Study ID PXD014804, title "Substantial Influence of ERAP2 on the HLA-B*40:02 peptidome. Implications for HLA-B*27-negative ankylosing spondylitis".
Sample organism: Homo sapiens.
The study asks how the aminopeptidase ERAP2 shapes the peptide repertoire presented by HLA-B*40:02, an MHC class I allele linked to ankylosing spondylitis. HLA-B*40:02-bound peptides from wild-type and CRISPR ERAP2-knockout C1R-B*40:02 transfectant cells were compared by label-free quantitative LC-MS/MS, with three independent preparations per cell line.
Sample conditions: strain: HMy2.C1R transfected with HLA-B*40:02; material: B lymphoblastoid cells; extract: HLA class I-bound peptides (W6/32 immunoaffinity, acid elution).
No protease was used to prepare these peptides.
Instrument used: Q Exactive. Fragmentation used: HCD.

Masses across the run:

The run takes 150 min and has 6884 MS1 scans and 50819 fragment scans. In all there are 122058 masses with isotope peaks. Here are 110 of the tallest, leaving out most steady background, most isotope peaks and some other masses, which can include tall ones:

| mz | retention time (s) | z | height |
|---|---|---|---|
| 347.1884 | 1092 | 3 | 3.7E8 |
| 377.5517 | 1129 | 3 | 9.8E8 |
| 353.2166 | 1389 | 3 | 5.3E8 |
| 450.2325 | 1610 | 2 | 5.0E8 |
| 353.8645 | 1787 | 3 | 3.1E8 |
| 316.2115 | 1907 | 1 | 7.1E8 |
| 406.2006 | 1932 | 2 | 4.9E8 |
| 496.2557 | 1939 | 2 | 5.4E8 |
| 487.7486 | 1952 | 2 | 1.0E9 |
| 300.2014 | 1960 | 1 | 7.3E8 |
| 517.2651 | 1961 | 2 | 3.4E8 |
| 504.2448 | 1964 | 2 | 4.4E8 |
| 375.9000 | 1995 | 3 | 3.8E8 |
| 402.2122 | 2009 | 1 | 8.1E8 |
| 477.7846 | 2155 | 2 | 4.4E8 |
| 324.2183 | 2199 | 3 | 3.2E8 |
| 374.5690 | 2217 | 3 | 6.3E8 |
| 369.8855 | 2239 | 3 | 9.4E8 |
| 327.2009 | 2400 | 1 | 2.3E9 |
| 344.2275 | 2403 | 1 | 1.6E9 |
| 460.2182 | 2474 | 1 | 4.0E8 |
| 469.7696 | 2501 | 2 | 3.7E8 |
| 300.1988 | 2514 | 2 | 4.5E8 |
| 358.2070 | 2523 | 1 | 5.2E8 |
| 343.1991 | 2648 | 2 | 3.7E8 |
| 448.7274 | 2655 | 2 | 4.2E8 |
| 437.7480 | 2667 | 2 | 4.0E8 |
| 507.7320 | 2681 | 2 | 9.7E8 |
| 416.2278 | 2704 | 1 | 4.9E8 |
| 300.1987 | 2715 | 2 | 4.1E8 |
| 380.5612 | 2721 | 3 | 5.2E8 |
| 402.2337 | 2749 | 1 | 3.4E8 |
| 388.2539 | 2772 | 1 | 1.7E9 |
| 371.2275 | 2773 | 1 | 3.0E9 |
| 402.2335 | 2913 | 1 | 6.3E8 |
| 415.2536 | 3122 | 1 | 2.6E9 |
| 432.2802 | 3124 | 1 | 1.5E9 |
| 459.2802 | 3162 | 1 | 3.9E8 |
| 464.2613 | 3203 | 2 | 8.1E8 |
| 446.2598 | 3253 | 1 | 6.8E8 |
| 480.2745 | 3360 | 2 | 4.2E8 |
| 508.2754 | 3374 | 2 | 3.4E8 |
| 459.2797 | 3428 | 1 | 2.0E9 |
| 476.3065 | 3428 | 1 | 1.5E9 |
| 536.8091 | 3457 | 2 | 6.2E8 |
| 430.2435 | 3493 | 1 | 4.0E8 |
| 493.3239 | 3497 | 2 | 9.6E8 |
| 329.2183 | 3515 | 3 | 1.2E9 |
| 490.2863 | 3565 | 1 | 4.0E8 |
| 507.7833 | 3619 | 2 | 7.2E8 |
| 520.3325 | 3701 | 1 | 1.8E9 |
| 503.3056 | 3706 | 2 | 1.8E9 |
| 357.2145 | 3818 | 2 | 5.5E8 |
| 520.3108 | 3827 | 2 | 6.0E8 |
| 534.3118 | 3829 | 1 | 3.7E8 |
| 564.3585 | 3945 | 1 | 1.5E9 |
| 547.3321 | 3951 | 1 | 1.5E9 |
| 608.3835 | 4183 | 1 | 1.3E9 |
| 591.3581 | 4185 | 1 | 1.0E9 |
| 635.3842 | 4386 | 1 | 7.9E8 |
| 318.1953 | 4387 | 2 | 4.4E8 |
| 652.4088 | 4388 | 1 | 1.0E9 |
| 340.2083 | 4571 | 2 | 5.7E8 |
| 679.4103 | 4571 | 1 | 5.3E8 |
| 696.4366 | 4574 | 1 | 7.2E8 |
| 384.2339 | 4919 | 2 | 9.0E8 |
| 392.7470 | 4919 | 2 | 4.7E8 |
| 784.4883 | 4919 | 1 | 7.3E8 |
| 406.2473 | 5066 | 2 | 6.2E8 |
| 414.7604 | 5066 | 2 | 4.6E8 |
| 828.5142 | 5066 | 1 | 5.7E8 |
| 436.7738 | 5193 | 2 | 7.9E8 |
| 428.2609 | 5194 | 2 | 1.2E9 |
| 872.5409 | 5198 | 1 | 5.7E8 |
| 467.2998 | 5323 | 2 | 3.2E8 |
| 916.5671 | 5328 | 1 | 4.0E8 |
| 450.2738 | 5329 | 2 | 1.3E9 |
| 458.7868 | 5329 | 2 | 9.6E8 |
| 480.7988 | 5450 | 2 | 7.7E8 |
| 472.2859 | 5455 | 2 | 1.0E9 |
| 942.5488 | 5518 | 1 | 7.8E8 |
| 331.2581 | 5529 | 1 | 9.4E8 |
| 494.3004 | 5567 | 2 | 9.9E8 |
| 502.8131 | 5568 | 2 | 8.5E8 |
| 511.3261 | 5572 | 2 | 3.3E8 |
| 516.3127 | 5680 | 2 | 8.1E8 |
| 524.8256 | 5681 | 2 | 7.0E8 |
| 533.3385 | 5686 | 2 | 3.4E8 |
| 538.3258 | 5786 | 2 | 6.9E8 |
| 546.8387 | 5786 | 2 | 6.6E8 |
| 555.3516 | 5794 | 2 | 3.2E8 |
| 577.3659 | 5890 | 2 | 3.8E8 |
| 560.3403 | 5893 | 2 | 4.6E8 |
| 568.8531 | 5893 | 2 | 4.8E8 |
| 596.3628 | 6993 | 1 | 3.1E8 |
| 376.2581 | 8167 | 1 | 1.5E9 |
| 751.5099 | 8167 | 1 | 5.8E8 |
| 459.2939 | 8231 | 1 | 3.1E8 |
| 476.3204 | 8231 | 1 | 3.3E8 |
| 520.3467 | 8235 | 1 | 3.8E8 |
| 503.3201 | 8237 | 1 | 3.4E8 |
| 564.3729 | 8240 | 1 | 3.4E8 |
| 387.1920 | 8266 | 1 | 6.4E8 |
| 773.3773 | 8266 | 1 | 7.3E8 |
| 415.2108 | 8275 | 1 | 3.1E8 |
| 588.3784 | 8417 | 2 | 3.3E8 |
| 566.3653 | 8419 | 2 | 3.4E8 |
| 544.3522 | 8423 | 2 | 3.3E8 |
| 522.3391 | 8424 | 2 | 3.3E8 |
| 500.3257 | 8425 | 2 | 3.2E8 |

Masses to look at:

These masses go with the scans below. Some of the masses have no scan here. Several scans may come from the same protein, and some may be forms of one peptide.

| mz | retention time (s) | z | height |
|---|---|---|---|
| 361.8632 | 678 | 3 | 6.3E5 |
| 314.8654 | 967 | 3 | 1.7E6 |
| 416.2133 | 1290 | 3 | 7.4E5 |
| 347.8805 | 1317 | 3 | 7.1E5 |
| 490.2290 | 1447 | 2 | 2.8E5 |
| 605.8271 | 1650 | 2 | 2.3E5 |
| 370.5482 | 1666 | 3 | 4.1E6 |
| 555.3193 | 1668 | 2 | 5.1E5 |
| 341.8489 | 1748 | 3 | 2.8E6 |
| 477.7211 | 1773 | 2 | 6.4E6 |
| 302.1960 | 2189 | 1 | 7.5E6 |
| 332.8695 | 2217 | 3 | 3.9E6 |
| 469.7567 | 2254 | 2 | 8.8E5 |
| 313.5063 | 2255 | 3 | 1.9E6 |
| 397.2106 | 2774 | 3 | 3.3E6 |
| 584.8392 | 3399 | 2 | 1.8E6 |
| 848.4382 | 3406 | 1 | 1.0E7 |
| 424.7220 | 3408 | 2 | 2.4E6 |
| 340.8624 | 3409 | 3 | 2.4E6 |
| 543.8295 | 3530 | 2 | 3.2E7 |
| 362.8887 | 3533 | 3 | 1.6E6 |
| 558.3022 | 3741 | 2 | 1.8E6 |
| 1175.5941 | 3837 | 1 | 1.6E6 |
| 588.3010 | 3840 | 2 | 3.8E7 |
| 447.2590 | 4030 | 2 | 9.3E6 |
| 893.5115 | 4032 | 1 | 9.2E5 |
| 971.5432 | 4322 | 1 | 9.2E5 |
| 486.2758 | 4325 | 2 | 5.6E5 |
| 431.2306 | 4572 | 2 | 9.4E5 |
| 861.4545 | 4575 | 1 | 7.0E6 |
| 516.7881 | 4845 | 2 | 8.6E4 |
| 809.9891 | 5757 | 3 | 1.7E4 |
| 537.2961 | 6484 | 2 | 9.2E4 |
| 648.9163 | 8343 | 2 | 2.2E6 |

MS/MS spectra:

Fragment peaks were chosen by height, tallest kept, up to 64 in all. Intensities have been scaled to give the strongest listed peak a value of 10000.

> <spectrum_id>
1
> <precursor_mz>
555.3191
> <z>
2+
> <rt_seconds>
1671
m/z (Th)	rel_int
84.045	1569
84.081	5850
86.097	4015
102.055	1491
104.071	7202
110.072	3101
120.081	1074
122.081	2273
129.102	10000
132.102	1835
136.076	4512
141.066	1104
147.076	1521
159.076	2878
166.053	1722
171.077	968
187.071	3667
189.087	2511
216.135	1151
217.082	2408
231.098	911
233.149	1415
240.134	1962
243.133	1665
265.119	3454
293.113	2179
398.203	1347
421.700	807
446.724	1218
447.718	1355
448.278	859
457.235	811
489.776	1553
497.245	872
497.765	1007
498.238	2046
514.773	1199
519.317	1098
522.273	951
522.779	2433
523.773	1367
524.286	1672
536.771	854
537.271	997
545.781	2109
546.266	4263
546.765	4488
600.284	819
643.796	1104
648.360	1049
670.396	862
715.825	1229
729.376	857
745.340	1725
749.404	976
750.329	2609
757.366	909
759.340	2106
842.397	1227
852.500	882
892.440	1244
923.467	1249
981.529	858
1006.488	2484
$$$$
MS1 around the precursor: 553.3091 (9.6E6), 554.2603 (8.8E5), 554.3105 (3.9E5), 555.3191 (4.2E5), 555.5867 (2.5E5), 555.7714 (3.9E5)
Ranking:
1. KEVLNKHEL: 90%
Peak assignments: 84.081 -> immonium K-NH3; 86.097 -> immonium L/I; 110.072 -> immonium H; 240.134 -> b2-H2O; 132.102 -> y1; 243.133 -> y2-H2O; 84.045 -> immonium E-H2O; 489.776 -> b8++; 102.055 -> immonium E; 398.203 -> y3; 852.500 -> y7; 981.529 -> y8

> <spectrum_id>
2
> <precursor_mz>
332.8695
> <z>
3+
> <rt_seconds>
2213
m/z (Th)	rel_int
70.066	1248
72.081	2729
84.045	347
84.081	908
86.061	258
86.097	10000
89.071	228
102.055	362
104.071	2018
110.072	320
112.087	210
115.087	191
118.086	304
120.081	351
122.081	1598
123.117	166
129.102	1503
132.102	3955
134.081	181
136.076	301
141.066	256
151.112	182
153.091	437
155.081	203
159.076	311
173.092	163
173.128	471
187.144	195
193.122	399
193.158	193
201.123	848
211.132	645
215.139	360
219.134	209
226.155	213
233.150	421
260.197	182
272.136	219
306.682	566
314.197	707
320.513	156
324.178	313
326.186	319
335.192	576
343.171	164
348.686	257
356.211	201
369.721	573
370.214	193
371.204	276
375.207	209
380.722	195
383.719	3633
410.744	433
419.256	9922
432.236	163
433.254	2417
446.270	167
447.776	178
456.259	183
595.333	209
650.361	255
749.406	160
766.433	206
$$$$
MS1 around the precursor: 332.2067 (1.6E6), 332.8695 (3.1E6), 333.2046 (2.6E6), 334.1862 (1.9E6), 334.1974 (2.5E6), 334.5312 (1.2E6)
Ranking:
1. REAVRPGVL: 98%
Peak assignments: 86.097 -> immonium L/I; 132.102 -> y1; 383.719 -> b7++; 72.081 -> immonium V; 433.254 -> b8++; 70.066 -> immonium P; 306.682 -> b5++; 102.055 -> immonium E; 84.045 -> immonium E-H2O; 112.087 -> immonium R-NH3; 595.333 -> b5-NH3; 375.207 -> b7-NH3++; 766.433 -> b7; 155.081 -> PG internal; 456.259 -> b4; 749.406 -> b7-NH3

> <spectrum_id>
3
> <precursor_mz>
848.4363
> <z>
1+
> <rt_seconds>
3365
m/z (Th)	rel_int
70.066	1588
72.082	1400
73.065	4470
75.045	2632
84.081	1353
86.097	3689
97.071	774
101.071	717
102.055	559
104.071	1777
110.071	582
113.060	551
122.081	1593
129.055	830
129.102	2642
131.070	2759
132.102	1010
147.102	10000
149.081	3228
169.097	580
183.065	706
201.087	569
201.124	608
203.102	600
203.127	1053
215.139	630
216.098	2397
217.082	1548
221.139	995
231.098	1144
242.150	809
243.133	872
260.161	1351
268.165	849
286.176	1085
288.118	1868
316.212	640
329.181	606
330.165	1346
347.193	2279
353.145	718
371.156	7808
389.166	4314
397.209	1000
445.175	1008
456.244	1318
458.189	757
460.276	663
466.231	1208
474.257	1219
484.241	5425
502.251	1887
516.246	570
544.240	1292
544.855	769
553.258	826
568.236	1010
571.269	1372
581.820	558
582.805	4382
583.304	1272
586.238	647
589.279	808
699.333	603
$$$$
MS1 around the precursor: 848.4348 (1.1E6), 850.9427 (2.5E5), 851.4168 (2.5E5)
Ranking:
1. SEATISQL: 85%
2. ADTTLSQI: 15%
The fragments do not clearly separate these candidates.
Peak assignments (top candidate): 371.156 -> b4-H2O; 484.241 -> b5-H2O; 389.166 -> b4; 86.097 -> immonium L/I; 347.193 -> y3; 502.251 -> b5; 288.118 -> b3; 217.082 -> b2; 571.269 -> b6-H2O; 260.161 -> y2; 474.257 -> a5; 286.176 -> ATI internal; 132.102 -> y1; 268.165 -> ATI-H2O internal; 242.150 -> y2-H2O; 589.279 -> b6; 101.071 -> immonium Q; 460.276 -> y4; 329.181 -> y3-H2O; 699.333 -> b7-H2O; 102.055 -> immonium E

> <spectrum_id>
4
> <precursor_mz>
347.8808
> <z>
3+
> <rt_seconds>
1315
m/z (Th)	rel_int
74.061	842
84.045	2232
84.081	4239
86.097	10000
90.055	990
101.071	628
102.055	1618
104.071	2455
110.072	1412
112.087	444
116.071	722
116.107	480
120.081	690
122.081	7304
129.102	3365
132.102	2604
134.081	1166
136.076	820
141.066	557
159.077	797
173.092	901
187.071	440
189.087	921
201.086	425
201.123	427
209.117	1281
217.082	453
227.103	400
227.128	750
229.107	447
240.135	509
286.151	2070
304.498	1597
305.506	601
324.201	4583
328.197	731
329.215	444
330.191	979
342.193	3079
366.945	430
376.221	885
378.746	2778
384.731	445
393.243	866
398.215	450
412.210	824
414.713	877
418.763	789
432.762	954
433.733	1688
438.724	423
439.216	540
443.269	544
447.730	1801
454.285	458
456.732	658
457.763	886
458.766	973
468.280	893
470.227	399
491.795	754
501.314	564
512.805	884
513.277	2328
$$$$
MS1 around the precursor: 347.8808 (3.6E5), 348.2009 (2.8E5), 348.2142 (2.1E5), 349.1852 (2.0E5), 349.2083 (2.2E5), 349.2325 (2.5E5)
Ranking:
1. REVRARLAA: 99%
Peak assignments: 86.097 -> immonium L/I; 378.746 -> y7++; 84.045 -> immonium E-H2O; 286.151 -> b2; 102.055 -> immonium E; 90.055 -> y1; 432.762 -> b7-NH3++; 468.280 -> b8-NH3++; 376.221 -> b6-NH3++; 501.314 -> y5; 443.269 -> y8++; 384.731 -> b6++; 112.087 -> immonium R-NH3; 329.215 -> y6++

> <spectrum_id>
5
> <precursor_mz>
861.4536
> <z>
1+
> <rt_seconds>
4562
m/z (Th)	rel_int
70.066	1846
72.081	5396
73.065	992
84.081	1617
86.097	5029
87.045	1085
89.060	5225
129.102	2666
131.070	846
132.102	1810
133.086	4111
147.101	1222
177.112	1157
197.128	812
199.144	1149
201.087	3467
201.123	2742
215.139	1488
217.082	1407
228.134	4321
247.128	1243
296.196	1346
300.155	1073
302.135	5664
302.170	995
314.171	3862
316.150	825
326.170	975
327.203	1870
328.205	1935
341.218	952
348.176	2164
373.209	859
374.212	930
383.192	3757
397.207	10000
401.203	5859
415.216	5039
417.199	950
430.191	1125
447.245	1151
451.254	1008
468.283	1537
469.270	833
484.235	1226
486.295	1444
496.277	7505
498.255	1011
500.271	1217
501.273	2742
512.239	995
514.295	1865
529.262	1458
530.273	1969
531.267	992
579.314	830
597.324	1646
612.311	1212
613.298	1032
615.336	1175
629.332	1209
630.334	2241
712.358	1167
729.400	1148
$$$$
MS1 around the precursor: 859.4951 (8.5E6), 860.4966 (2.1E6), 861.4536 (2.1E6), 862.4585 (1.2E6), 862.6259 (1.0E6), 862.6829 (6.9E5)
Ranking:
1. AELTVTDL: 98%
Peak assignments: 397.207 -> b4-H2O; 496.277 -> b5-H2O; 72.081 -> immonium V; 415.216 -> b4; 86.097 -> immonium L/I; 314.171 -> b3; 201.087 -> b2; 348.176 -> y3; 132.102 -> y1; 597.324 -> b6-H2O; 247.128 -> y2; 615.336 -> b6; 712.358 -> b7-H2O; 447.245 -> y4; 302.170 -> TVT internal; 417.199 -> TVTD internal; 316.150 -> VTD internal

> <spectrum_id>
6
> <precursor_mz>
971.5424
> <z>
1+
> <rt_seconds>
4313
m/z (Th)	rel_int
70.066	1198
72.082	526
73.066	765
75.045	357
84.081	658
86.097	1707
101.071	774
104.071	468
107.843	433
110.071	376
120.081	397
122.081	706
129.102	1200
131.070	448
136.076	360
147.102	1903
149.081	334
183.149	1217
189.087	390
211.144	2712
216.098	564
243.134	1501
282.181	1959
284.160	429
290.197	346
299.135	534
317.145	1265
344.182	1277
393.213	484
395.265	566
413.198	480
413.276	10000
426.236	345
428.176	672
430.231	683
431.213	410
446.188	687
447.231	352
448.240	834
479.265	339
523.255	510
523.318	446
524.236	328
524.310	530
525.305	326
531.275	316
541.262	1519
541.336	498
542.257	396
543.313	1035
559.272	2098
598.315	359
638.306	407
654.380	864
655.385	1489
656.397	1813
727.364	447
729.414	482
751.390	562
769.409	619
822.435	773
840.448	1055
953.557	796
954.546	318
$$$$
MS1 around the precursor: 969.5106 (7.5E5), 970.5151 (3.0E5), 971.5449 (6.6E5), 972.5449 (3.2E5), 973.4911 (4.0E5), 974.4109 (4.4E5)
Ranking:
1. IETSQPLAL: 99%
Peak assignments: 413.276 -> y4; 211.144 -> PL internal; 559.272 -> b5; 282.181 -> PLA internal; 86.097 -> immonium L/I; 541.262 -> b5-H2O; 243.134 -> b2; 344.182 -> b3; 317.145 -> TSQ internal; 183.149 -> PL-CO internal; 70.066 -> immonium P; 840.448 -> b8; 101.071 -> immonium Q; 822.435 -> b8-H2O; 446.188 -> ETSQ internal; 769.409 -> b7; 395.265 -> y4-H2O; 216.098 -> SQ internal; 299.135 -> TSQ-H2O internal; 524.310 -> y5-NH3; 541.336 -> y5; 729.414 -> y7; 413.198 -> b4-H2O; 431.213 -> b4; 189.087 -> TS internal; 426.236 -> SQPL internal; 531.275 -> a5

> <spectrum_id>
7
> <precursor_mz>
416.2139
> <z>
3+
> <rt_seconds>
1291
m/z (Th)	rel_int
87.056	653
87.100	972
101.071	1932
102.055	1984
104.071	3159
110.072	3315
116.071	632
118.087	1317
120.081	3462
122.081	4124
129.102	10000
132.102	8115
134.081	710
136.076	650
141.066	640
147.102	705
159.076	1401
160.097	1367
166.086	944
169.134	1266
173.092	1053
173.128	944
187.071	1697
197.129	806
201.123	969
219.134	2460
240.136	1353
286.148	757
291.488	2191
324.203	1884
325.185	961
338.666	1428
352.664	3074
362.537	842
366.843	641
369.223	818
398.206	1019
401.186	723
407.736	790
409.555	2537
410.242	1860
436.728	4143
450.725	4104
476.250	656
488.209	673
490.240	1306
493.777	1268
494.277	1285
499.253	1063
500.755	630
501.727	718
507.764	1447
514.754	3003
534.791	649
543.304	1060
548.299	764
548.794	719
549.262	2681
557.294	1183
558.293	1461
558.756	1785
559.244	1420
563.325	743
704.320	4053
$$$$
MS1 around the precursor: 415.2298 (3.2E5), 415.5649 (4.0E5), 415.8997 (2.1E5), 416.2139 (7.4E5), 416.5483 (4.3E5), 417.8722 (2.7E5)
Ranking:
1. REHGSHPVQSL: 99%
Peak assignments: 132.102 -> y1; 450.725 -> b8++; 704.320 -> b6; 110.072 -> immonium H; 352.664 -> b6++; 514.754 -> b9++; 219.134 -> y2; 102.055 -> immonium E; 101.071 -> immonium Q; 201.123 -> y2-H2O; 325.185 -> PVQ internal; 286.148 -> b2; 401.186 -> b7++

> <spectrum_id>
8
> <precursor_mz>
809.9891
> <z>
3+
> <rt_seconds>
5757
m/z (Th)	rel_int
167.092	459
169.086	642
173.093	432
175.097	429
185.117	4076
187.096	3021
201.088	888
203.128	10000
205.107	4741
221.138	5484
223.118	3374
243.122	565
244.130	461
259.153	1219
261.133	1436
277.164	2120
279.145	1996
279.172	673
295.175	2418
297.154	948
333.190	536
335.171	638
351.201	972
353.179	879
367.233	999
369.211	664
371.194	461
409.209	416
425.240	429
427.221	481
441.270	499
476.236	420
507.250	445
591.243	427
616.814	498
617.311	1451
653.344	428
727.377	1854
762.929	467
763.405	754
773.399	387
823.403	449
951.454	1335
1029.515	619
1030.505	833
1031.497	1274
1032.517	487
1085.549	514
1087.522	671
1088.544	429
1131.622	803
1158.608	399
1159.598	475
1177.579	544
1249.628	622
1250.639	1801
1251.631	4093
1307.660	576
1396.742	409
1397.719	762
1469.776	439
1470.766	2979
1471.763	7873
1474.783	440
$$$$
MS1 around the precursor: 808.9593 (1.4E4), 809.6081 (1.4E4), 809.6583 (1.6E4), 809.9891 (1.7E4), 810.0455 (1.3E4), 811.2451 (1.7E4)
Ranking: no confident match

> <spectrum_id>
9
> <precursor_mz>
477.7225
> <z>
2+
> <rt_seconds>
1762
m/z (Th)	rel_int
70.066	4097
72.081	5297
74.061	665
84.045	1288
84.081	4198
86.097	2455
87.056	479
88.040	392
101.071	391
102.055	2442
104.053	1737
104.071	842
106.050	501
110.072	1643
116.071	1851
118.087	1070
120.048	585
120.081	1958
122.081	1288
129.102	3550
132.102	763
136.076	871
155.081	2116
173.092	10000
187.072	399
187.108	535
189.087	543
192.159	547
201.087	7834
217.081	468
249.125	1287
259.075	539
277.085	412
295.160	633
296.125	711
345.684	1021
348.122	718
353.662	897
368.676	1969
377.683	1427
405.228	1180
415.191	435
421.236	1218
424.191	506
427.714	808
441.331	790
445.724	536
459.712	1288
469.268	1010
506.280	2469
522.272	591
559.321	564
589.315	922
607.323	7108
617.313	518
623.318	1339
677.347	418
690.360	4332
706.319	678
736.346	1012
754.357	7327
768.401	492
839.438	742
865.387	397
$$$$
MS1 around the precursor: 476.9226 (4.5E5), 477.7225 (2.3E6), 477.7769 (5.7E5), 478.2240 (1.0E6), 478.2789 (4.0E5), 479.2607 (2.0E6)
Ranking:
1. AEM[Oxidation]TTRMV: 99%
Peak assignments: 173.092 -> a2; 201.087 -> b2; 754.357 -> y6; 607.323 -> y5; 72.081 -> immonium V; 690.360 -> y6-CH4SO; 506.280 -> y4; 102.055 -> immonium E; 368.676 -> y6-H2O++; 104.053 -> immonium M; 377.683 -> y6++; 84.045 -> immonium E-H2O; 249.125 -> y2; 405.228 -> y3; 118.087 -> y1; 345.684 -> y6-CH4SO++; 736.346 -> y6-H2O; 589.315 -> y5-H2O; 353.662 -> b6++; 348.122 -> b3; 706.319 -> b6; 74.061 -> immonium T; 295.160 -> y5-H2O++; 259.075 -> EM[Oxidation]-H2O internal; 445.724 -> parent-CH4SO++; 277.085 -> EM[Oxidation] internal; 865.387 -> y7-H2O

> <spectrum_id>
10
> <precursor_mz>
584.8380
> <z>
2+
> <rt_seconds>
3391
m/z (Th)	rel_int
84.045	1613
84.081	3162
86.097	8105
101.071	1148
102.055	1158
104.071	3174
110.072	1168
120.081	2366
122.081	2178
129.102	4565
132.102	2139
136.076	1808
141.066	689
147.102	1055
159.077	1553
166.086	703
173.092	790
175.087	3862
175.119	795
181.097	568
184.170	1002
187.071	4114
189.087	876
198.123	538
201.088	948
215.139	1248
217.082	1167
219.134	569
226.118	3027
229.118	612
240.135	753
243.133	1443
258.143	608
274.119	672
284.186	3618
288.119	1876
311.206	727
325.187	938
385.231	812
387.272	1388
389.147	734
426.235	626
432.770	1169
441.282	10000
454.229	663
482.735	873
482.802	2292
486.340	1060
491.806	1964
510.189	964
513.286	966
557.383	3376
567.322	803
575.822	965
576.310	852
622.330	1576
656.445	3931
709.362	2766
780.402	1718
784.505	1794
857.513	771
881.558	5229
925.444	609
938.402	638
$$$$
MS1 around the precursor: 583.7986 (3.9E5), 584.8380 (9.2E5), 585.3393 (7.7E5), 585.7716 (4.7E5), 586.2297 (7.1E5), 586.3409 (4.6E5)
Ranking:
1. GETPQVAVIVR: 99%
Peak assignments: 441.282 -> y8++; 86.097 -> immonium L/I; 881.558 -> y8; 187.071 -> b2; 656.445 -> y6; 557.383 -> y5; 226.118 -> PQ internal; 482.802 -> y9-H2O++; 491.806 -> y9++; 288.119 -> b3; 784.505 -> y7; 84.045 -> immonium E-H2O; 159.077 -> a2; 387.272 -> y3; 432.770 -> y8-NH3++; 102.055 -> immonium E; 101.071 -> immonium Q; 486.340 -> y4; 325.187 -> PQV internal; 175.119 -> y1; 426.235 -> TPQV internal; 198.123 -> PQ-CO internal

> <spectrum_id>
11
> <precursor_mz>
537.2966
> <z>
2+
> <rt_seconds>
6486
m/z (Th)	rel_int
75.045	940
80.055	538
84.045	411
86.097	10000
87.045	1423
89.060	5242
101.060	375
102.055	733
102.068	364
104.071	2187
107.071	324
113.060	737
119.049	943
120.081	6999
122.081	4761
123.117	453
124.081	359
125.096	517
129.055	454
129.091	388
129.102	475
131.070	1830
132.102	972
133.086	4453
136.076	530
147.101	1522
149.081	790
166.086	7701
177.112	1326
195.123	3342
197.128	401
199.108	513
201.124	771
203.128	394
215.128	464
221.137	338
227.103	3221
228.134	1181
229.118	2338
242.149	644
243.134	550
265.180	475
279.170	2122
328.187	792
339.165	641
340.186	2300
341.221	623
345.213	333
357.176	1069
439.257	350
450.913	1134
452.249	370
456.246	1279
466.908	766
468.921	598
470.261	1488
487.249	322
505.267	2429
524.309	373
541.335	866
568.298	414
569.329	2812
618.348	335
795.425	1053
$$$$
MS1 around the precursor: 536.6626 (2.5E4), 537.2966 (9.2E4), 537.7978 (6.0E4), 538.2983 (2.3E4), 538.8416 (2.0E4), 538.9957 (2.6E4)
Ranking:
1. VEVQLPELF: 99%
Peak assignments: 86.097 -> immonium L/I; 166.086 -> y1; 120.081 -> immonium F; 227.103 -> PE internal; 569.329 -> b5; 505.267 -> y4; 229.118 -> b2; 340.186 -> LPE internal; 279.170 -> y2; 470.261 -> EVQL internal; 456.246 -> b4; 228.134 -> VQ internal; 357.176 -> EVQ internal; 795.425 -> b7; 541.335 -> a5; 328.187 -> b3; 201.124 -> a2; 102.055 -> immonium E; 242.149 -> QL internal; 339.165 -> EVQ-H2O internal; 341.221 -> VQL internal; 243.134 -> EL internal; 199.108 -> PE-CO internal; 84.045 -> immonium E-H2O; 618.348 -> y5

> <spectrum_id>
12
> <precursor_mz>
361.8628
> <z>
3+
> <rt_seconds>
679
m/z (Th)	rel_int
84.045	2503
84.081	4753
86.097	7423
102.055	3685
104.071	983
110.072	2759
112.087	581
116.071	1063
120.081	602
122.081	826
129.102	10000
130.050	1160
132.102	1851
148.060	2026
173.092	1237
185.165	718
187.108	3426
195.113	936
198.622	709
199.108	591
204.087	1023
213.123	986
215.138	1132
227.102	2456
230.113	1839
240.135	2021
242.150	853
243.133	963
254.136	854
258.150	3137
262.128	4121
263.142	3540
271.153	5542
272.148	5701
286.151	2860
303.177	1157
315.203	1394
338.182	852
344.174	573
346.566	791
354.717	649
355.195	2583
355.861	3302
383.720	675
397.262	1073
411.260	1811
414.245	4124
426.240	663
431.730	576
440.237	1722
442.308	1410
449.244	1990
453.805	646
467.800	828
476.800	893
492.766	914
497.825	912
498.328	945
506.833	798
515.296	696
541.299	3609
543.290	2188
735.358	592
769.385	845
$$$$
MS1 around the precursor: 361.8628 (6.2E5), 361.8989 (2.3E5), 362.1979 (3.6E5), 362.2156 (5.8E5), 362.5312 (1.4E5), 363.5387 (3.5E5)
Ranking:
1. REKEPEKPA: 99%
Peak assignments: 272.148 -> b4++; 271.153 -> y5++; 84.081 -> immonium K-NH3; 414.245 -> b3; 102.055 -> immonium E; 541.299 -> y5; 263.142 -> b4-H2O++; 187.108 -> y2; 355.861 -> parent-H2O+++; 286.151 -> b2; 355.195 -> KEP internal; 84.045 -> immonium E-H2O; 543.290 -> b4; 449.244 -> b7++; 440.237 -> b7-H2O++; 315.203 -> y3; 769.385 -> b6; 198.622 -> b3-H2O++; 515.296 -> a4; 426.240 -> y4-H2O; 112.087 -> immonium R-NH3

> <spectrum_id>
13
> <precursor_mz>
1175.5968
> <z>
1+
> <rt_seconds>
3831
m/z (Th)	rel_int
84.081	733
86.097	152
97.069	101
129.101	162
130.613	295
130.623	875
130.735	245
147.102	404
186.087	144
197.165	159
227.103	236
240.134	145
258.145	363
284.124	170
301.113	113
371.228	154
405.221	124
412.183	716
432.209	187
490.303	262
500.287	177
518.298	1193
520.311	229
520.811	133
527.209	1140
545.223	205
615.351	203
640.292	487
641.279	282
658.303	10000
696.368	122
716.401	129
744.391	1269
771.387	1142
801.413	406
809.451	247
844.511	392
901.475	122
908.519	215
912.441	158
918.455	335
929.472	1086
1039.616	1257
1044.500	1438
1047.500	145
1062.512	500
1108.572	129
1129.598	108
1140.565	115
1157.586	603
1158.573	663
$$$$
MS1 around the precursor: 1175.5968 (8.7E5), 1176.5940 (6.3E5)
Ranking:
1. KEFLPEGQDI: 99%
Peak assignments: 658.303 -> y6; 1044.500 -> b9; 744.391 -> b6; 518.298 -> b4; 771.387 -> y7; 527.209 -> PEGQD internal; 929.472 -> b8; 84.081 -> immonium K-NH3; 412.183 -> PEGQ internal; 1158.573 -> parent-NH3; 1157.586 -> parent-H2O; 640.292 -> y6-H2O; 801.413 -> b7; 258.145 -> b2; 918.455 -> y8; 641.279 -> y6-NH3; 490.303 -> a4; 227.103 -> PE internal; 615.351 -> b5; 432.209 -> y4; 284.124 -> PEG internal; 912.441 -> b8-NH3; 86.097 -> immonium L/I; 1047.500 -> y9; 186.087 -> GQ internal; 716.401 -> a6; 901.475 -> a8; 301.113 -> GQD internal

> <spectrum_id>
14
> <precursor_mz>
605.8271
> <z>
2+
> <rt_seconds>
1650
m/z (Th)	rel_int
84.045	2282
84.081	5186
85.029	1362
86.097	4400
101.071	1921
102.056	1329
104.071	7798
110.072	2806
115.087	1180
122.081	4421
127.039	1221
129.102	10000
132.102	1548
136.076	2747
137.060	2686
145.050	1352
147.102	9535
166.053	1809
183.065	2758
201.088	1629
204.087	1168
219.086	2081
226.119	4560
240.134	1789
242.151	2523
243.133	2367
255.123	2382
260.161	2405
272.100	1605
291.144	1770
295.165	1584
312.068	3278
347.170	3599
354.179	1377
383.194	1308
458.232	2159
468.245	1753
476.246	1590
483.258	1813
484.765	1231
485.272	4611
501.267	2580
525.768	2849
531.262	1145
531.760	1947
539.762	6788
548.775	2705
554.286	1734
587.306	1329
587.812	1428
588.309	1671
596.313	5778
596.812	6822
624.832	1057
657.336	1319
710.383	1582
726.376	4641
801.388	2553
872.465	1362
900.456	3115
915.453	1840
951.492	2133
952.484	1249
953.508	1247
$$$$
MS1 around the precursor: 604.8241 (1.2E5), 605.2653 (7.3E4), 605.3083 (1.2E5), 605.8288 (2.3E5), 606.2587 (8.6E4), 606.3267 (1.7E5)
Ranking:
1. KEKDPQPQQL: 99%
Peak assignments: 596.812 -> parent-H2O++; 596.313 -> y5-NH3; 84.081 -> immonium K-NH3; 726.376 -> b6; 485.272 -> y4; 86.097 -> immonium L/I; 501.267 -> b4; 242.151 -> y2-H2O; 260.161 -> y2; 243.133 -> y2-NH3; 84.045 -> immonium E-H2O; 951.492 -> b8; 531.760 -> b9-NH3++; 101.071 -> immonium Q; 483.258 -> b4-H2O; 240.134 -> b2-H2O; 468.245 -> y4-NH3; 476.246 -> b8++; 710.383 -> y6; 132.102 -> y1; 354.179 -> QPQ internal; 102.056 -> immonium E; 953.508 -> y8

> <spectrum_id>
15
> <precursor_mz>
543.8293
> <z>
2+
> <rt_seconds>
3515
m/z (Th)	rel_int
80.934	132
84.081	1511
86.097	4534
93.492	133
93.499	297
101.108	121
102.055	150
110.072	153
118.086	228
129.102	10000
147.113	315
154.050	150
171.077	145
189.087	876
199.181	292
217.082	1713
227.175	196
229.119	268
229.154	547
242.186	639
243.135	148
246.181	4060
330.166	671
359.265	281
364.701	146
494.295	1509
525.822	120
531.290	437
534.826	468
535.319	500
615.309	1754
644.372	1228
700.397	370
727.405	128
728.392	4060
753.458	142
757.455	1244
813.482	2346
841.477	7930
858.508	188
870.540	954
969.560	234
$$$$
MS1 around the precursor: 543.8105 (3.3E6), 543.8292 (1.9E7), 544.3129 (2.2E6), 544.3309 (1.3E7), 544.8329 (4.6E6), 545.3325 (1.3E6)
Ranking:
1. REVTELIKV: 99%
Peak assignments: 841.477 -> b7; 86.097 -> immonium L/I; 246.181 -> y2; 728.392 -> b6; 813.482 -> a7; 615.309 -> b5; 84.081 -> immonium K-NH3; 330.166 -> EVT internal; 242.186 -> IK internal; 229.154 -> y2-NH3; 535.319 -> parent-NH3++; 534.826 -> parent-H2O++; 700.397 -> a6; 199.181 -> LI-CO internal; 359.265 -> y3; 229.119 -> EV internal; 118.086 -> y1; 227.175 -> LI internal; 102.055 -> immonium E; 243.135 -> EL internal; 364.701 -> b6++; 101.108 -> immonium K

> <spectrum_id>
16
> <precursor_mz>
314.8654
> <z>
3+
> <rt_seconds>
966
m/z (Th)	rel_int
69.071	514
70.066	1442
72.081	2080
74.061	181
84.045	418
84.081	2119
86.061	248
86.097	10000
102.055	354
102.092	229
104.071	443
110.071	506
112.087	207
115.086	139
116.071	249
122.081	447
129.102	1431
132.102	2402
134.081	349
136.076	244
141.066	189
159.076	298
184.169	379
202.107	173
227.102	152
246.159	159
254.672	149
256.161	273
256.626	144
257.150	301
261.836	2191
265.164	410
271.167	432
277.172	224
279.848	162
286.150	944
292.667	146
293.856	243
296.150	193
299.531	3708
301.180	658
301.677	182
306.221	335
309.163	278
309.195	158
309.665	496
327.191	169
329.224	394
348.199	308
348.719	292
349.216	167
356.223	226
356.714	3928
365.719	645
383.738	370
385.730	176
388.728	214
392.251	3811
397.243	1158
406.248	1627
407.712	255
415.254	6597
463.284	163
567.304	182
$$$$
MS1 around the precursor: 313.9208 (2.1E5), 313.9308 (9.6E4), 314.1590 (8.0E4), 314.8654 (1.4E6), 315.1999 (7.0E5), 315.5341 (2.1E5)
Ranking:
1. REARAKVI: 65%
2. REARAKVL: 15%
3. anything else: 20%
Leucine and isoleucine cannot be told apart here.
Peak assignments (top candidate): 86.097 -> immonium L/I; 356.714 -> b6++; 132.102 -> y1; 84.081 -> immonium K-NH3; 72.081 -> immonium V; 406.248 -> b7++; 397.243 -> b7-H2O++; 286.150 -> b2; 84.045 -> immonium E-H2O; 329.224 -> y6++; 102.055 -> immonium E; 348.199 -> b6-NH3++; 257.150 -> b4++; 112.087 -> immonium R-NH3; 567.304 -> b5-NH3; 292.667 -> b5++

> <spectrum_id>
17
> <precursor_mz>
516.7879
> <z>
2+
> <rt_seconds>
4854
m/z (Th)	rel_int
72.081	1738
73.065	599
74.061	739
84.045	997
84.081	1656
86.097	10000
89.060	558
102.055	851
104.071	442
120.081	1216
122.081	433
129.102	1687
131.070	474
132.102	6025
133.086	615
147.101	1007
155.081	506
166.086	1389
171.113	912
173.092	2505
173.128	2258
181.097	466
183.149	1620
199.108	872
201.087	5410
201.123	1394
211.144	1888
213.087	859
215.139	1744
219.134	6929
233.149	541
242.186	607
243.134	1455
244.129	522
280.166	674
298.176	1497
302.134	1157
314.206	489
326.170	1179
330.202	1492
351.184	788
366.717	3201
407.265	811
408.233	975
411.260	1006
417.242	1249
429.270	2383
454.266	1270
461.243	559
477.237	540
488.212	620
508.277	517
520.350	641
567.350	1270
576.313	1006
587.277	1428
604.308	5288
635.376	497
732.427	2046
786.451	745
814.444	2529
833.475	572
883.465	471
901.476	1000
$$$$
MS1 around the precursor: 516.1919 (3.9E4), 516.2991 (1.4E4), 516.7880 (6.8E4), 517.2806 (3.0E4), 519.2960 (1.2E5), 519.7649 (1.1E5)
Ranking:
1. KDFNVPLSI: 99%
Peak assignments: 86.097 -> immonium L/I; 219.134 -> y2; 132.102 -> y1; 604.308 -> b5; 814.444 -> b7; 429.270 -> y4; 211.144 -> PL internal; 72.081 -> immonium V; 84.081 -> immonium K-NH3; 183.149 -> PL-CO internal; 298.176 -> PLS internal; 587.277 -> b5-NH3; 201.123 -> y2-H2O; 120.081 -> immonium F; 411.260 -> y4-H2O; 576.313 -> a5; 901.476 -> b8; 351.184 -> b6++; 786.451 -> a7; 280.166 -> PLS-H2O internal; 488.212 -> b4-NH3; 244.129 -> b2; 508.277 -> parent-NH3++; 314.206 -> y3-H2O; 883.465 -> b8-H2O

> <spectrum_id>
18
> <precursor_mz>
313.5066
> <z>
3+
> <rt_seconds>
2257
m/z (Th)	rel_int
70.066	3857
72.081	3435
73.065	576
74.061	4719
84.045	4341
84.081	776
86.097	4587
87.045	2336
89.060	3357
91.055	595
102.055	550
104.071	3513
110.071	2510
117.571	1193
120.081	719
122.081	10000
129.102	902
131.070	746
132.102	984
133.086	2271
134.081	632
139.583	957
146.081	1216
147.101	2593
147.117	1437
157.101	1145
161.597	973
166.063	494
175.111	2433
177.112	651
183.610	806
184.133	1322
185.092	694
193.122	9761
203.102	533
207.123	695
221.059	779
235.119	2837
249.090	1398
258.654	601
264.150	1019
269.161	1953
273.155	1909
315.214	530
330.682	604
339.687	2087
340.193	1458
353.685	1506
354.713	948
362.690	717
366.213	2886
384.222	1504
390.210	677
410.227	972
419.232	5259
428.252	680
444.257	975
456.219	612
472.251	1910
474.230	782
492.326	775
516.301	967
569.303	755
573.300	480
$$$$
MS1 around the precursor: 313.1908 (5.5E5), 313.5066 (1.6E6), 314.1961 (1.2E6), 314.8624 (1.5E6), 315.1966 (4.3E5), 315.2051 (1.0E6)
Ranking:
1. TERSVPHL: 99%
Peak assignments: 419.232 -> y7++; 74.061 -> a1; 86.097 -> immonium L/I; 84.045 -> immonium E-H2O; 70.066 -> immonium P; 72.081 -> immonium V; 366.213 -> y3; 110.071 -> immonium H; 269.161 -> y2; 472.251 -> ERSV internal; 132.102 -> y1; 410.227 -> y7-H2O++; 354.713 -> y6++; 183.610 -> y3++; 474.230 -> b4; 456.219 -> b4-H2O; 102.055 -> immonium E; 203.102 -> a2; 573.300 -> b5

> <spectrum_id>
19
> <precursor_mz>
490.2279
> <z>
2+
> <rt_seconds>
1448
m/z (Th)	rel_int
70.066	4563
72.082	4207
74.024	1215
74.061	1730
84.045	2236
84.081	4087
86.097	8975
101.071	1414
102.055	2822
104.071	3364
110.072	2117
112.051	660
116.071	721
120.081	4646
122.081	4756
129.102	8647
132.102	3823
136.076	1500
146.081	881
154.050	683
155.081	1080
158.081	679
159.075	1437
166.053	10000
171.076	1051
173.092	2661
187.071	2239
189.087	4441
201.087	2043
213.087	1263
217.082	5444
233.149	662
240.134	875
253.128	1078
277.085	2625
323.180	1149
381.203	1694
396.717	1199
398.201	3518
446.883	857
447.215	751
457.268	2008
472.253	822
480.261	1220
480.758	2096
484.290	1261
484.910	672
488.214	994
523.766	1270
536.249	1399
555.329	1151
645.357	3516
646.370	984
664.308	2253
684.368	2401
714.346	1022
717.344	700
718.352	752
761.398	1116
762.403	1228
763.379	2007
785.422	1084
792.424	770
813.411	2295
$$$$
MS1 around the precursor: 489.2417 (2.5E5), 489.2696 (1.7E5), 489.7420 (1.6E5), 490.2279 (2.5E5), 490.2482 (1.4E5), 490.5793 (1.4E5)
Ranking:
1. SEVQDRVM[Oxidation]: 90%
Peak assignments: 166.053 -> y1; 217.082 -> b2; 189.087 -> a2; 72.082 -> immonium V; 102.055 -> immonium E; 664.308 -> y5; 84.045 -> immonium E-H2O; 763.379 -> y6; 101.071 -> immonium Q; 536.249 -> y4; 472.253 -> y4-CH4SO

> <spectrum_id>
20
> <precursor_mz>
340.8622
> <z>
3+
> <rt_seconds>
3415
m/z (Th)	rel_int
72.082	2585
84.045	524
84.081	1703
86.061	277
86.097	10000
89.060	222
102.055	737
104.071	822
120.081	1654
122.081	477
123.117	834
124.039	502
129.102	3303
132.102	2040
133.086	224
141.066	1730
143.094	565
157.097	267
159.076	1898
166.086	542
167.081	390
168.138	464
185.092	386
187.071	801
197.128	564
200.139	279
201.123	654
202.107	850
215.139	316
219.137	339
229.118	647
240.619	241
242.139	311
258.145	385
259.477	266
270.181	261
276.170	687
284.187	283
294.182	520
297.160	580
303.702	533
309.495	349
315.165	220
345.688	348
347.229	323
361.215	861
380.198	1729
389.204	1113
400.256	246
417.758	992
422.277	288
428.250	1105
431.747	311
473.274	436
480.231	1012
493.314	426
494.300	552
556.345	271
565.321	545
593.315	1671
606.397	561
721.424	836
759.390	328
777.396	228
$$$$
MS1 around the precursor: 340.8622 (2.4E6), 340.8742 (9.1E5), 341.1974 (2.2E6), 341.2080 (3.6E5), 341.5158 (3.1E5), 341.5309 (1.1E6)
Ranking:
1. GEIDKAIKF: 99%
Peak assignments: 86.097 -> immonium L/I; 159.076 -> a2; 84.081 -> immonium K-NH3; 120.081 -> immonium F; 428.250 -> b8++; 417.758 -> y7++; 361.215 -> y6++; 721.424 -> y6; 187.071 -> b2; 102.055 -> immonium E; 276.170 -> y2-H2O; 606.397 -> y5; 166.086 -> y1; 303.702 -> y5++; 84.045 -> immonium E-H2O; 294.182 -> y2; 473.274 -> y8-H2O++; 315.165 -> DKA internal

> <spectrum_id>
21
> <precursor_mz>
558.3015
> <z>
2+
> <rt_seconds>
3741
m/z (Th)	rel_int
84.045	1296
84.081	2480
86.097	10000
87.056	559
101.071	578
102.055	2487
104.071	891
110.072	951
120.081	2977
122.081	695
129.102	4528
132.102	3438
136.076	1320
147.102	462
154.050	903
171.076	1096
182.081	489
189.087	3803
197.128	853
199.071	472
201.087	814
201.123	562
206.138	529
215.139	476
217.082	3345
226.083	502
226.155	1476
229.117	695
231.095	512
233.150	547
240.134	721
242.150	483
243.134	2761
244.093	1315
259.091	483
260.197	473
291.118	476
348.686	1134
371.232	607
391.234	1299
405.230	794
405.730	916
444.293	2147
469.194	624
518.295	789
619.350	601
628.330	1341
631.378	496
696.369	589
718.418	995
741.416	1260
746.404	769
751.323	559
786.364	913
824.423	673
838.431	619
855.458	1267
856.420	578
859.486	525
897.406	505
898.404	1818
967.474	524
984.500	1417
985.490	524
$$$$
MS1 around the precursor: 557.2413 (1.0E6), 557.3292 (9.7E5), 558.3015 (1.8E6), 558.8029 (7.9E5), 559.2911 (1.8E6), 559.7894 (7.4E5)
Ranking:
1. KELQELNEL: 99%
Peak assignments: 86.097 -> immonium L/I; 132.102 -> y1; 243.134 -> y2-H2O; 102.055 -> immonium E; 84.081 -> immonium K-NH3; 984.500 -> b8; 628.330 -> b5; 84.045 -> immonium E-H2O; 855.458 -> b7; 741.416 -> b6; 240.134 -> b2-H2O; 838.431 -> b7-NH3; 371.232 -> b3; 101.071 -> immonium Q; 87.056 -> immonium N; 967.474 -> b8-NH3

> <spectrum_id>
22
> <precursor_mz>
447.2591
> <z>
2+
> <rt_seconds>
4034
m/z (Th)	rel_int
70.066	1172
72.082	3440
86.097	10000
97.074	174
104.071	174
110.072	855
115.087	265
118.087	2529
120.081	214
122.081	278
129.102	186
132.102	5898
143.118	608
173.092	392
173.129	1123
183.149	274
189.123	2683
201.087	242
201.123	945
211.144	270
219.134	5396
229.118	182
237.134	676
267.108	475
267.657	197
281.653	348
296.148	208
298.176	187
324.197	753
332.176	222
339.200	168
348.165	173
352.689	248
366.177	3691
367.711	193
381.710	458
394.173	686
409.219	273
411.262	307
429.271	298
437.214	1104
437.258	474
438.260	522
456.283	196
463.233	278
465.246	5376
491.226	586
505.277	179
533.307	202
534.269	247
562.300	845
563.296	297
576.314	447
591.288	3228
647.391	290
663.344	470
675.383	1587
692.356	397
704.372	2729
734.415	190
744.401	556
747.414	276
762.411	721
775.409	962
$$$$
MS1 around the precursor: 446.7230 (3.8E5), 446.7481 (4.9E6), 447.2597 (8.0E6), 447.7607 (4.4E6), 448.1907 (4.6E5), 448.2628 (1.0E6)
Ranking:
1. VEHVPLSL: 99%
Peak assignments: 86.097 -> immonium L/I; 132.102 -> y1; 219.134 -> y2; 465.246 -> b4; 366.177 -> b3; 72.082 -> immonium V; 675.383 -> b6; 70.066 -> immonium P; 201.123 -> a2; 110.072 -> immonium H; 562.300 -> b5; 324.197 -> y6-H2O++; 762.411 -> b7; 237.134 -> HV internal; 744.401 -> b7-H2O; 381.710 -> b7++; 281.653 -> b5++; 411.262 -> y4-H2O; 429.271 -> y4; 647.391 -> y6-H2O; 463.233 -> EHVP internal; 183.149 -> PL-CO internal; 211.144 -> PL internal; 734.415 -> a7; 298.176 -> PLS internal; 229.118 -> b2; 348.165 -> b3-H2O
Probable second peptide in the scan: HEGLPGLAV (2+, m/z 446.75): 118.087 -> y1; 189.123 -> y2; 267.108 -> b2; 437.214 -> b4; 456.283 -> y5; 534.269 -> b5; 591.288 -> b6; 704.372 -> b7; 775.409 -> b8

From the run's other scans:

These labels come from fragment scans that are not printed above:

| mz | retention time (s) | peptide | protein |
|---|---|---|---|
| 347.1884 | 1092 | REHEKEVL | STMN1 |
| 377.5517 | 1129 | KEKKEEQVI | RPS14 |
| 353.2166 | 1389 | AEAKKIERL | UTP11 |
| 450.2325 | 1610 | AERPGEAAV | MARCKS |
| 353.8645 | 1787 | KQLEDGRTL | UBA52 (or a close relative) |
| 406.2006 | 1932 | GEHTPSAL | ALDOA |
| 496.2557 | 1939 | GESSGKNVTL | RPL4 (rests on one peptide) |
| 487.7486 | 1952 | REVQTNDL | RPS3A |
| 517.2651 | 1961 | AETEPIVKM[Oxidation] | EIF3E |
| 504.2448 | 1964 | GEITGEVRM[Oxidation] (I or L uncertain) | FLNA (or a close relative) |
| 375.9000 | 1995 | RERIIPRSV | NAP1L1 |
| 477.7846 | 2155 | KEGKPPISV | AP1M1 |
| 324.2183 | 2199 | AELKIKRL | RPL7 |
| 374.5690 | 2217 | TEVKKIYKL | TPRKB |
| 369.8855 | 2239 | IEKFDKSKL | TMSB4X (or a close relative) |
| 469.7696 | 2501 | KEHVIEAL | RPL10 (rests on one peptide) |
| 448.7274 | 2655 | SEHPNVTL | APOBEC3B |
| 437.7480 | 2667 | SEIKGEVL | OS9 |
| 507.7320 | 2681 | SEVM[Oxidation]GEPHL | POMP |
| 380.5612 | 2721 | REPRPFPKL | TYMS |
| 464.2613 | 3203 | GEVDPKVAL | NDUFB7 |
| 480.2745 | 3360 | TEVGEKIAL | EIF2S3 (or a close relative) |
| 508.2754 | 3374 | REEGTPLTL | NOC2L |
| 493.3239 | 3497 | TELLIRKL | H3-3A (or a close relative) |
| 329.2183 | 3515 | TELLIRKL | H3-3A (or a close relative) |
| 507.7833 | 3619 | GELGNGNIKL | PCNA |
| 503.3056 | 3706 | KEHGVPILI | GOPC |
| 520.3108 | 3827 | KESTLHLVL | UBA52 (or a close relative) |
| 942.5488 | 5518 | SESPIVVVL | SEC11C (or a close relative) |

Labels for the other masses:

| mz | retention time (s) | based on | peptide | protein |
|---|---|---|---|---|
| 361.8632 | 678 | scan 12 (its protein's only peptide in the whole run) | REKEPEKPA | SMAP1 (rests on one peptide) |
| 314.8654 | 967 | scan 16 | REARAKVI (uncertain) | STOM (or a close relative), if the peptide is right |
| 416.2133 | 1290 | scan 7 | REHGSHPVQSL | F8A1 |
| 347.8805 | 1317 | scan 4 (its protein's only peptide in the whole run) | REVRARLAA | THUMPD2 (rests on one peptide) |
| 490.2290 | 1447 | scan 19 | SEVQDRVM[Oxidation] | YPEL5 |
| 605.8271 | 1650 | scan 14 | KEKDPQPQQL | PRAM1 |
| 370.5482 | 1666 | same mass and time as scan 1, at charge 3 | KEVLNKHEL | SNX29 |
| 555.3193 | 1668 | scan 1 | KEVLNKHEL | SNX29 |
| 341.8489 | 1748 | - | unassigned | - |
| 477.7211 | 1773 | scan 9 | AEM[Oxidation]TTRMV | PSMB10 |
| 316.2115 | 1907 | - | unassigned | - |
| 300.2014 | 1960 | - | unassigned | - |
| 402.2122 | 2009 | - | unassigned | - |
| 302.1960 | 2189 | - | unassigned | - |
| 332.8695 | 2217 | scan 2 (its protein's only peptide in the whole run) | REAVRPGVL | ADO (rests on one peptide) |
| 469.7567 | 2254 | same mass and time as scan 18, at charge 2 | TERSVPHL | ANXA2 (or a close relative) |
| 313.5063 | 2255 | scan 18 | TERSVPHL | ANXA2 (or a close relative) |
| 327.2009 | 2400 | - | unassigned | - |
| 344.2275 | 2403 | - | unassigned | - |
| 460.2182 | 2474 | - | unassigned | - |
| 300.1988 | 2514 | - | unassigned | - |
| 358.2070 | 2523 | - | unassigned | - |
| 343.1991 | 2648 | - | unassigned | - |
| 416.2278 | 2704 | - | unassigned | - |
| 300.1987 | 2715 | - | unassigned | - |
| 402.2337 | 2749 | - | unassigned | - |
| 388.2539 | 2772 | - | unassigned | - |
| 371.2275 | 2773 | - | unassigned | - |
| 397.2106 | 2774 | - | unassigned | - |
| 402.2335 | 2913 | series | probably an ethoxylated polymer, in a series 44.026 Da apart in neutral mass | - |
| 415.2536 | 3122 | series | probably an ethoxylated polymer, in a series 44.026 Da apart in neutral mass | - |
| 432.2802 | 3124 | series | probably an ethoxylated polymer, in a series 44.026 Da apart in neutral mass | - |
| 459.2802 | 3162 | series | probably an ethoxylated polymer, in a series 44.026 Da apart in neutral mass | - |
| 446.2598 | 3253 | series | probably an ethoxylated polymer, in a series 44.026 Da apart in neutral mass | - |
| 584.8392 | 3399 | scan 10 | GETPQVAVIVR | EIF4G1 |
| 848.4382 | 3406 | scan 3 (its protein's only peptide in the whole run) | SEATISQL | EEA1 (rests on one peptide) |
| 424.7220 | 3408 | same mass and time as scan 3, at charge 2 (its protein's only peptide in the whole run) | SEATISQL | EEA1 (rests on one peptide) |
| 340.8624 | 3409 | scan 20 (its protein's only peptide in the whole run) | GEIDKAIKF | TTC39B (rests on one peptide) |
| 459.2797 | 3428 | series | probably an ethoxylated polymer, in a series 44.026 Da apart in neutral mass | - |
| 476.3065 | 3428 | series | probably an ethoxylated polymer, in a series 44.026 Da apart in neutral mass | - |
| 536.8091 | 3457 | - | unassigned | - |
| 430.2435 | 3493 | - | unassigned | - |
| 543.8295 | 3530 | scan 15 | REVTELIKV | GTF2A2 |
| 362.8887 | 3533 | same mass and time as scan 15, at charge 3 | REVTELIKV | GTF2A2 |
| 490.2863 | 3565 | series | probably an ethoxylated polymer, in a series 44.026 Da apart in neutral mass | - |
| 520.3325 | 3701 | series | probably an ethoxylated polymer, in a series 44.026 Da apart in neutral mass | - |
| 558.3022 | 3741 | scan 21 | KELQELNEL | ZC3H15 |
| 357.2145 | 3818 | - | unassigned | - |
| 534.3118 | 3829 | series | probably an ethoxylated polymer, in a series 44.026 Da apart in neutral mass | - |
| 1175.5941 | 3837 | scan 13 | KEFLPEGQDI | EIF4G1 |
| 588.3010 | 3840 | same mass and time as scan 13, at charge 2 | KEFLPEGQDI | EIF4G1 |
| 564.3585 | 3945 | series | probably an ethoxylated polymer, in a series 44.026 Da apart in neutral mass | - |
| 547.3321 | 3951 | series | probably an ethoxylated polymer, in a series 44.026 Da apart in neutral mass | - |
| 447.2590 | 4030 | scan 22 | VEHVPLSL | PSMB1 |
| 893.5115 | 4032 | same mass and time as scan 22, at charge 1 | VEHVPLSL | PSMB1 |
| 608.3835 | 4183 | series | probably an ethoxylated polymer, in a series 44.026 Da apart in neutral mass | - |
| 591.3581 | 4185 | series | probably an ethoxylated polymer, in a series 44.026 Da apart in neutral mass | - |
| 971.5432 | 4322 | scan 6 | IETSQPLAL | ZNF526 |
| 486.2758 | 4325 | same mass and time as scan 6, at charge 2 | IETSQPLAL | ZNF526 |
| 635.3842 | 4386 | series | probably an ethoxylated polymer, in a series 44.026 Da apart in neutral mass | - |
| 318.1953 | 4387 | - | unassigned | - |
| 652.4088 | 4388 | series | probably an ethoxylated polymer, in a series 44.026 Da apart in neutral mass | - |
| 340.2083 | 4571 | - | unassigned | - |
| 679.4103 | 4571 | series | probably an ethoxylated polymer, in a series 44.026 Da apart in neutral mass | - |
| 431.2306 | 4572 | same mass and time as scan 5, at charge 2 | AELTVTDL | LPCAT1 |
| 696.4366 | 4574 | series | probably an ethoxylated polymer, in a series 44.026 Da apart in neutral mass | - |
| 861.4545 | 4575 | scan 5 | AELTVTDL | LPCAT1 |
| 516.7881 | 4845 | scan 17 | KDFNVPLSI | PDLIM7 |
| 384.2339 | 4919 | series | probably an ethoxylated polymer, in a series 44.026 Da apart in neutral mass | - |
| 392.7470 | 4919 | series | probably an ethoxylated polymer, in a series 44.026 Da apart in neutral mass | - |
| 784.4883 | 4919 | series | probably an ethoxylated polymer, in a series 44.026 Da apart in neutral mass | - |
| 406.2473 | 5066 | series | probably an ethoxylated polymer, in a series 44.026 Da apart in neutral mass | - |
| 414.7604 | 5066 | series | probably an ethoxylated polymer, in a series 44.026 Da apart in neutral mass | - |
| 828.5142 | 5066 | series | probably an ethoxylated polymer, in a series 44.026 Da apart in neutral mass | - |
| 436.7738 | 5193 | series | probably an ethoxylated polymer, in a series 44.026 Da apart in neutral mass | - |
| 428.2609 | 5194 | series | probably an ethoxylated polymer, in a series 44.026 Da apart in neutral mass | - |
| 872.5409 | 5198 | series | probably an ethoxylated polymer, in a series 44.026 Da apart in neutral mass | - |
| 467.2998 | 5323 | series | probably an ethoxylated polymer, in a series 44.026 Da apart in neutral mass | - |
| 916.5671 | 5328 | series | probably an ethoxylated polymer, in a series 44.026 Da apart in neutral mass | - |
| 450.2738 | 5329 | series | probably an ethoxylated polymer, in a series 44.026 Da apart in neutral mass | - |
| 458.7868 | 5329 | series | probably an ethoxylated polymer, in a series 44.026 Da apart in neutral mass | - |
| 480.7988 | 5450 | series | probably an ethoxylated polymer, in a series 44.026 Da apart in neutral mass | - |
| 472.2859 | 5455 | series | probably an ethoxylated polymer, in a series 44.026 Da apart in neutral mass | - |
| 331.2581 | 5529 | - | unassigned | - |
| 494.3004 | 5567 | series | probably an ethoxylated polymer, in a series 44.026 Da apart in neutral mass | - |
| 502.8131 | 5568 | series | probably an ethoxylated polymer, in a series 44.026 Da apart in neutral mass | - |
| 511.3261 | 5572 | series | probably an ethoxylated polymer, in a series 44.026 Da apart in neutral mass | - |
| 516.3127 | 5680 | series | probably an ethoxylated polymer, in a series 44.026 Da apart in neutral mass | - |
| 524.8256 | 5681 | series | probably an ethoxylated polymer, in a series 44.026 Da apart in neutral mass | - |
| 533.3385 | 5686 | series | probably an ethoxylated polymer, in a series 44.026 Da apart in neutral mass | - |
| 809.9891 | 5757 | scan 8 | unassigned | - |
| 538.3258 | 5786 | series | probably an ethoxylated polymer, in a series 44.026 Da apart in neutral mass | - |
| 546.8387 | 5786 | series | probably an ethoxylated polymer, in a series 44.026 Da apart in neutral mass | - |
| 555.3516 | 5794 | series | probably an ethoxylated polymer, in a series 44.026 Da apart in neutral mass | - |
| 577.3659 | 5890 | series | probably an ethoxylated polymer, in a series 44.026 Da apart in neutral mass | - |
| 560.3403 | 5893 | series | probably an ethoxylated polymer, in a series 44.026 Da apart in neutral mass | - |
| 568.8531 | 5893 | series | probably an ethoxylated polymer, in a series 44.026 Da apart in neutral mass | - |
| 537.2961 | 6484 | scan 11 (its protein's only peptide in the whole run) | VEVQLPELF | KCNAB2 (rests on one peptide) |
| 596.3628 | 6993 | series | probably an ethoxylated polymer, in a series 44.026 Da apart in neutral mass | - |
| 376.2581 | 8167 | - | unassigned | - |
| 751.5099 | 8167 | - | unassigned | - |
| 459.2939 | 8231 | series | probably an ethoxylated polymer, in a series 44.026 Da apart in neutral mass | - |
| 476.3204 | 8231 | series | probably an ethoxylated polymer, in a series 44.026 Da apart in neutral mass | - |
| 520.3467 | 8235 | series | probably an ethoxylated polymer, in a series 44.026 Da apart in neutral mass | - |
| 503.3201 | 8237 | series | probably an ethoxylated polymer, in a series 44.026 Da apart in neutral mass | - |
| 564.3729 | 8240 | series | probably an ethoxylated polymer, in a series 44.026 Da apart in neutral mass | - |
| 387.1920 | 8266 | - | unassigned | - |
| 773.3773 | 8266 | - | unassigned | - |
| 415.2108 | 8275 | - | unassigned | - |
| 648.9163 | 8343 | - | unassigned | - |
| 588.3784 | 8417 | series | probably an ethoxylated polymer, in a series 44.026 Da apart in neutral mass | - |
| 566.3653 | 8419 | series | probably an ethoxylated polymer, in a series 44.026 Da apart in neutral mass | - |
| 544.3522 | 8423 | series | probably an ethoxylated polymer, in a series 44.026 Da apart in neutral mass | - |
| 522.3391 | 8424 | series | probably an ethoxylated polymer, in a series 44.026 Da apart in neutral mass | - |
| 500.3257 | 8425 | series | probably an ethoxylated polymer, in a series 44.026 Da apart in neutral mass | - |

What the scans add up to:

- Scans 10 and 13: 2 peptides of Eukaryotic translation initiation factor 4 gamma 1 (EIF4G1, Q04637). These scans cover residues 221-231 and 1404-1413 of its 1599 residues.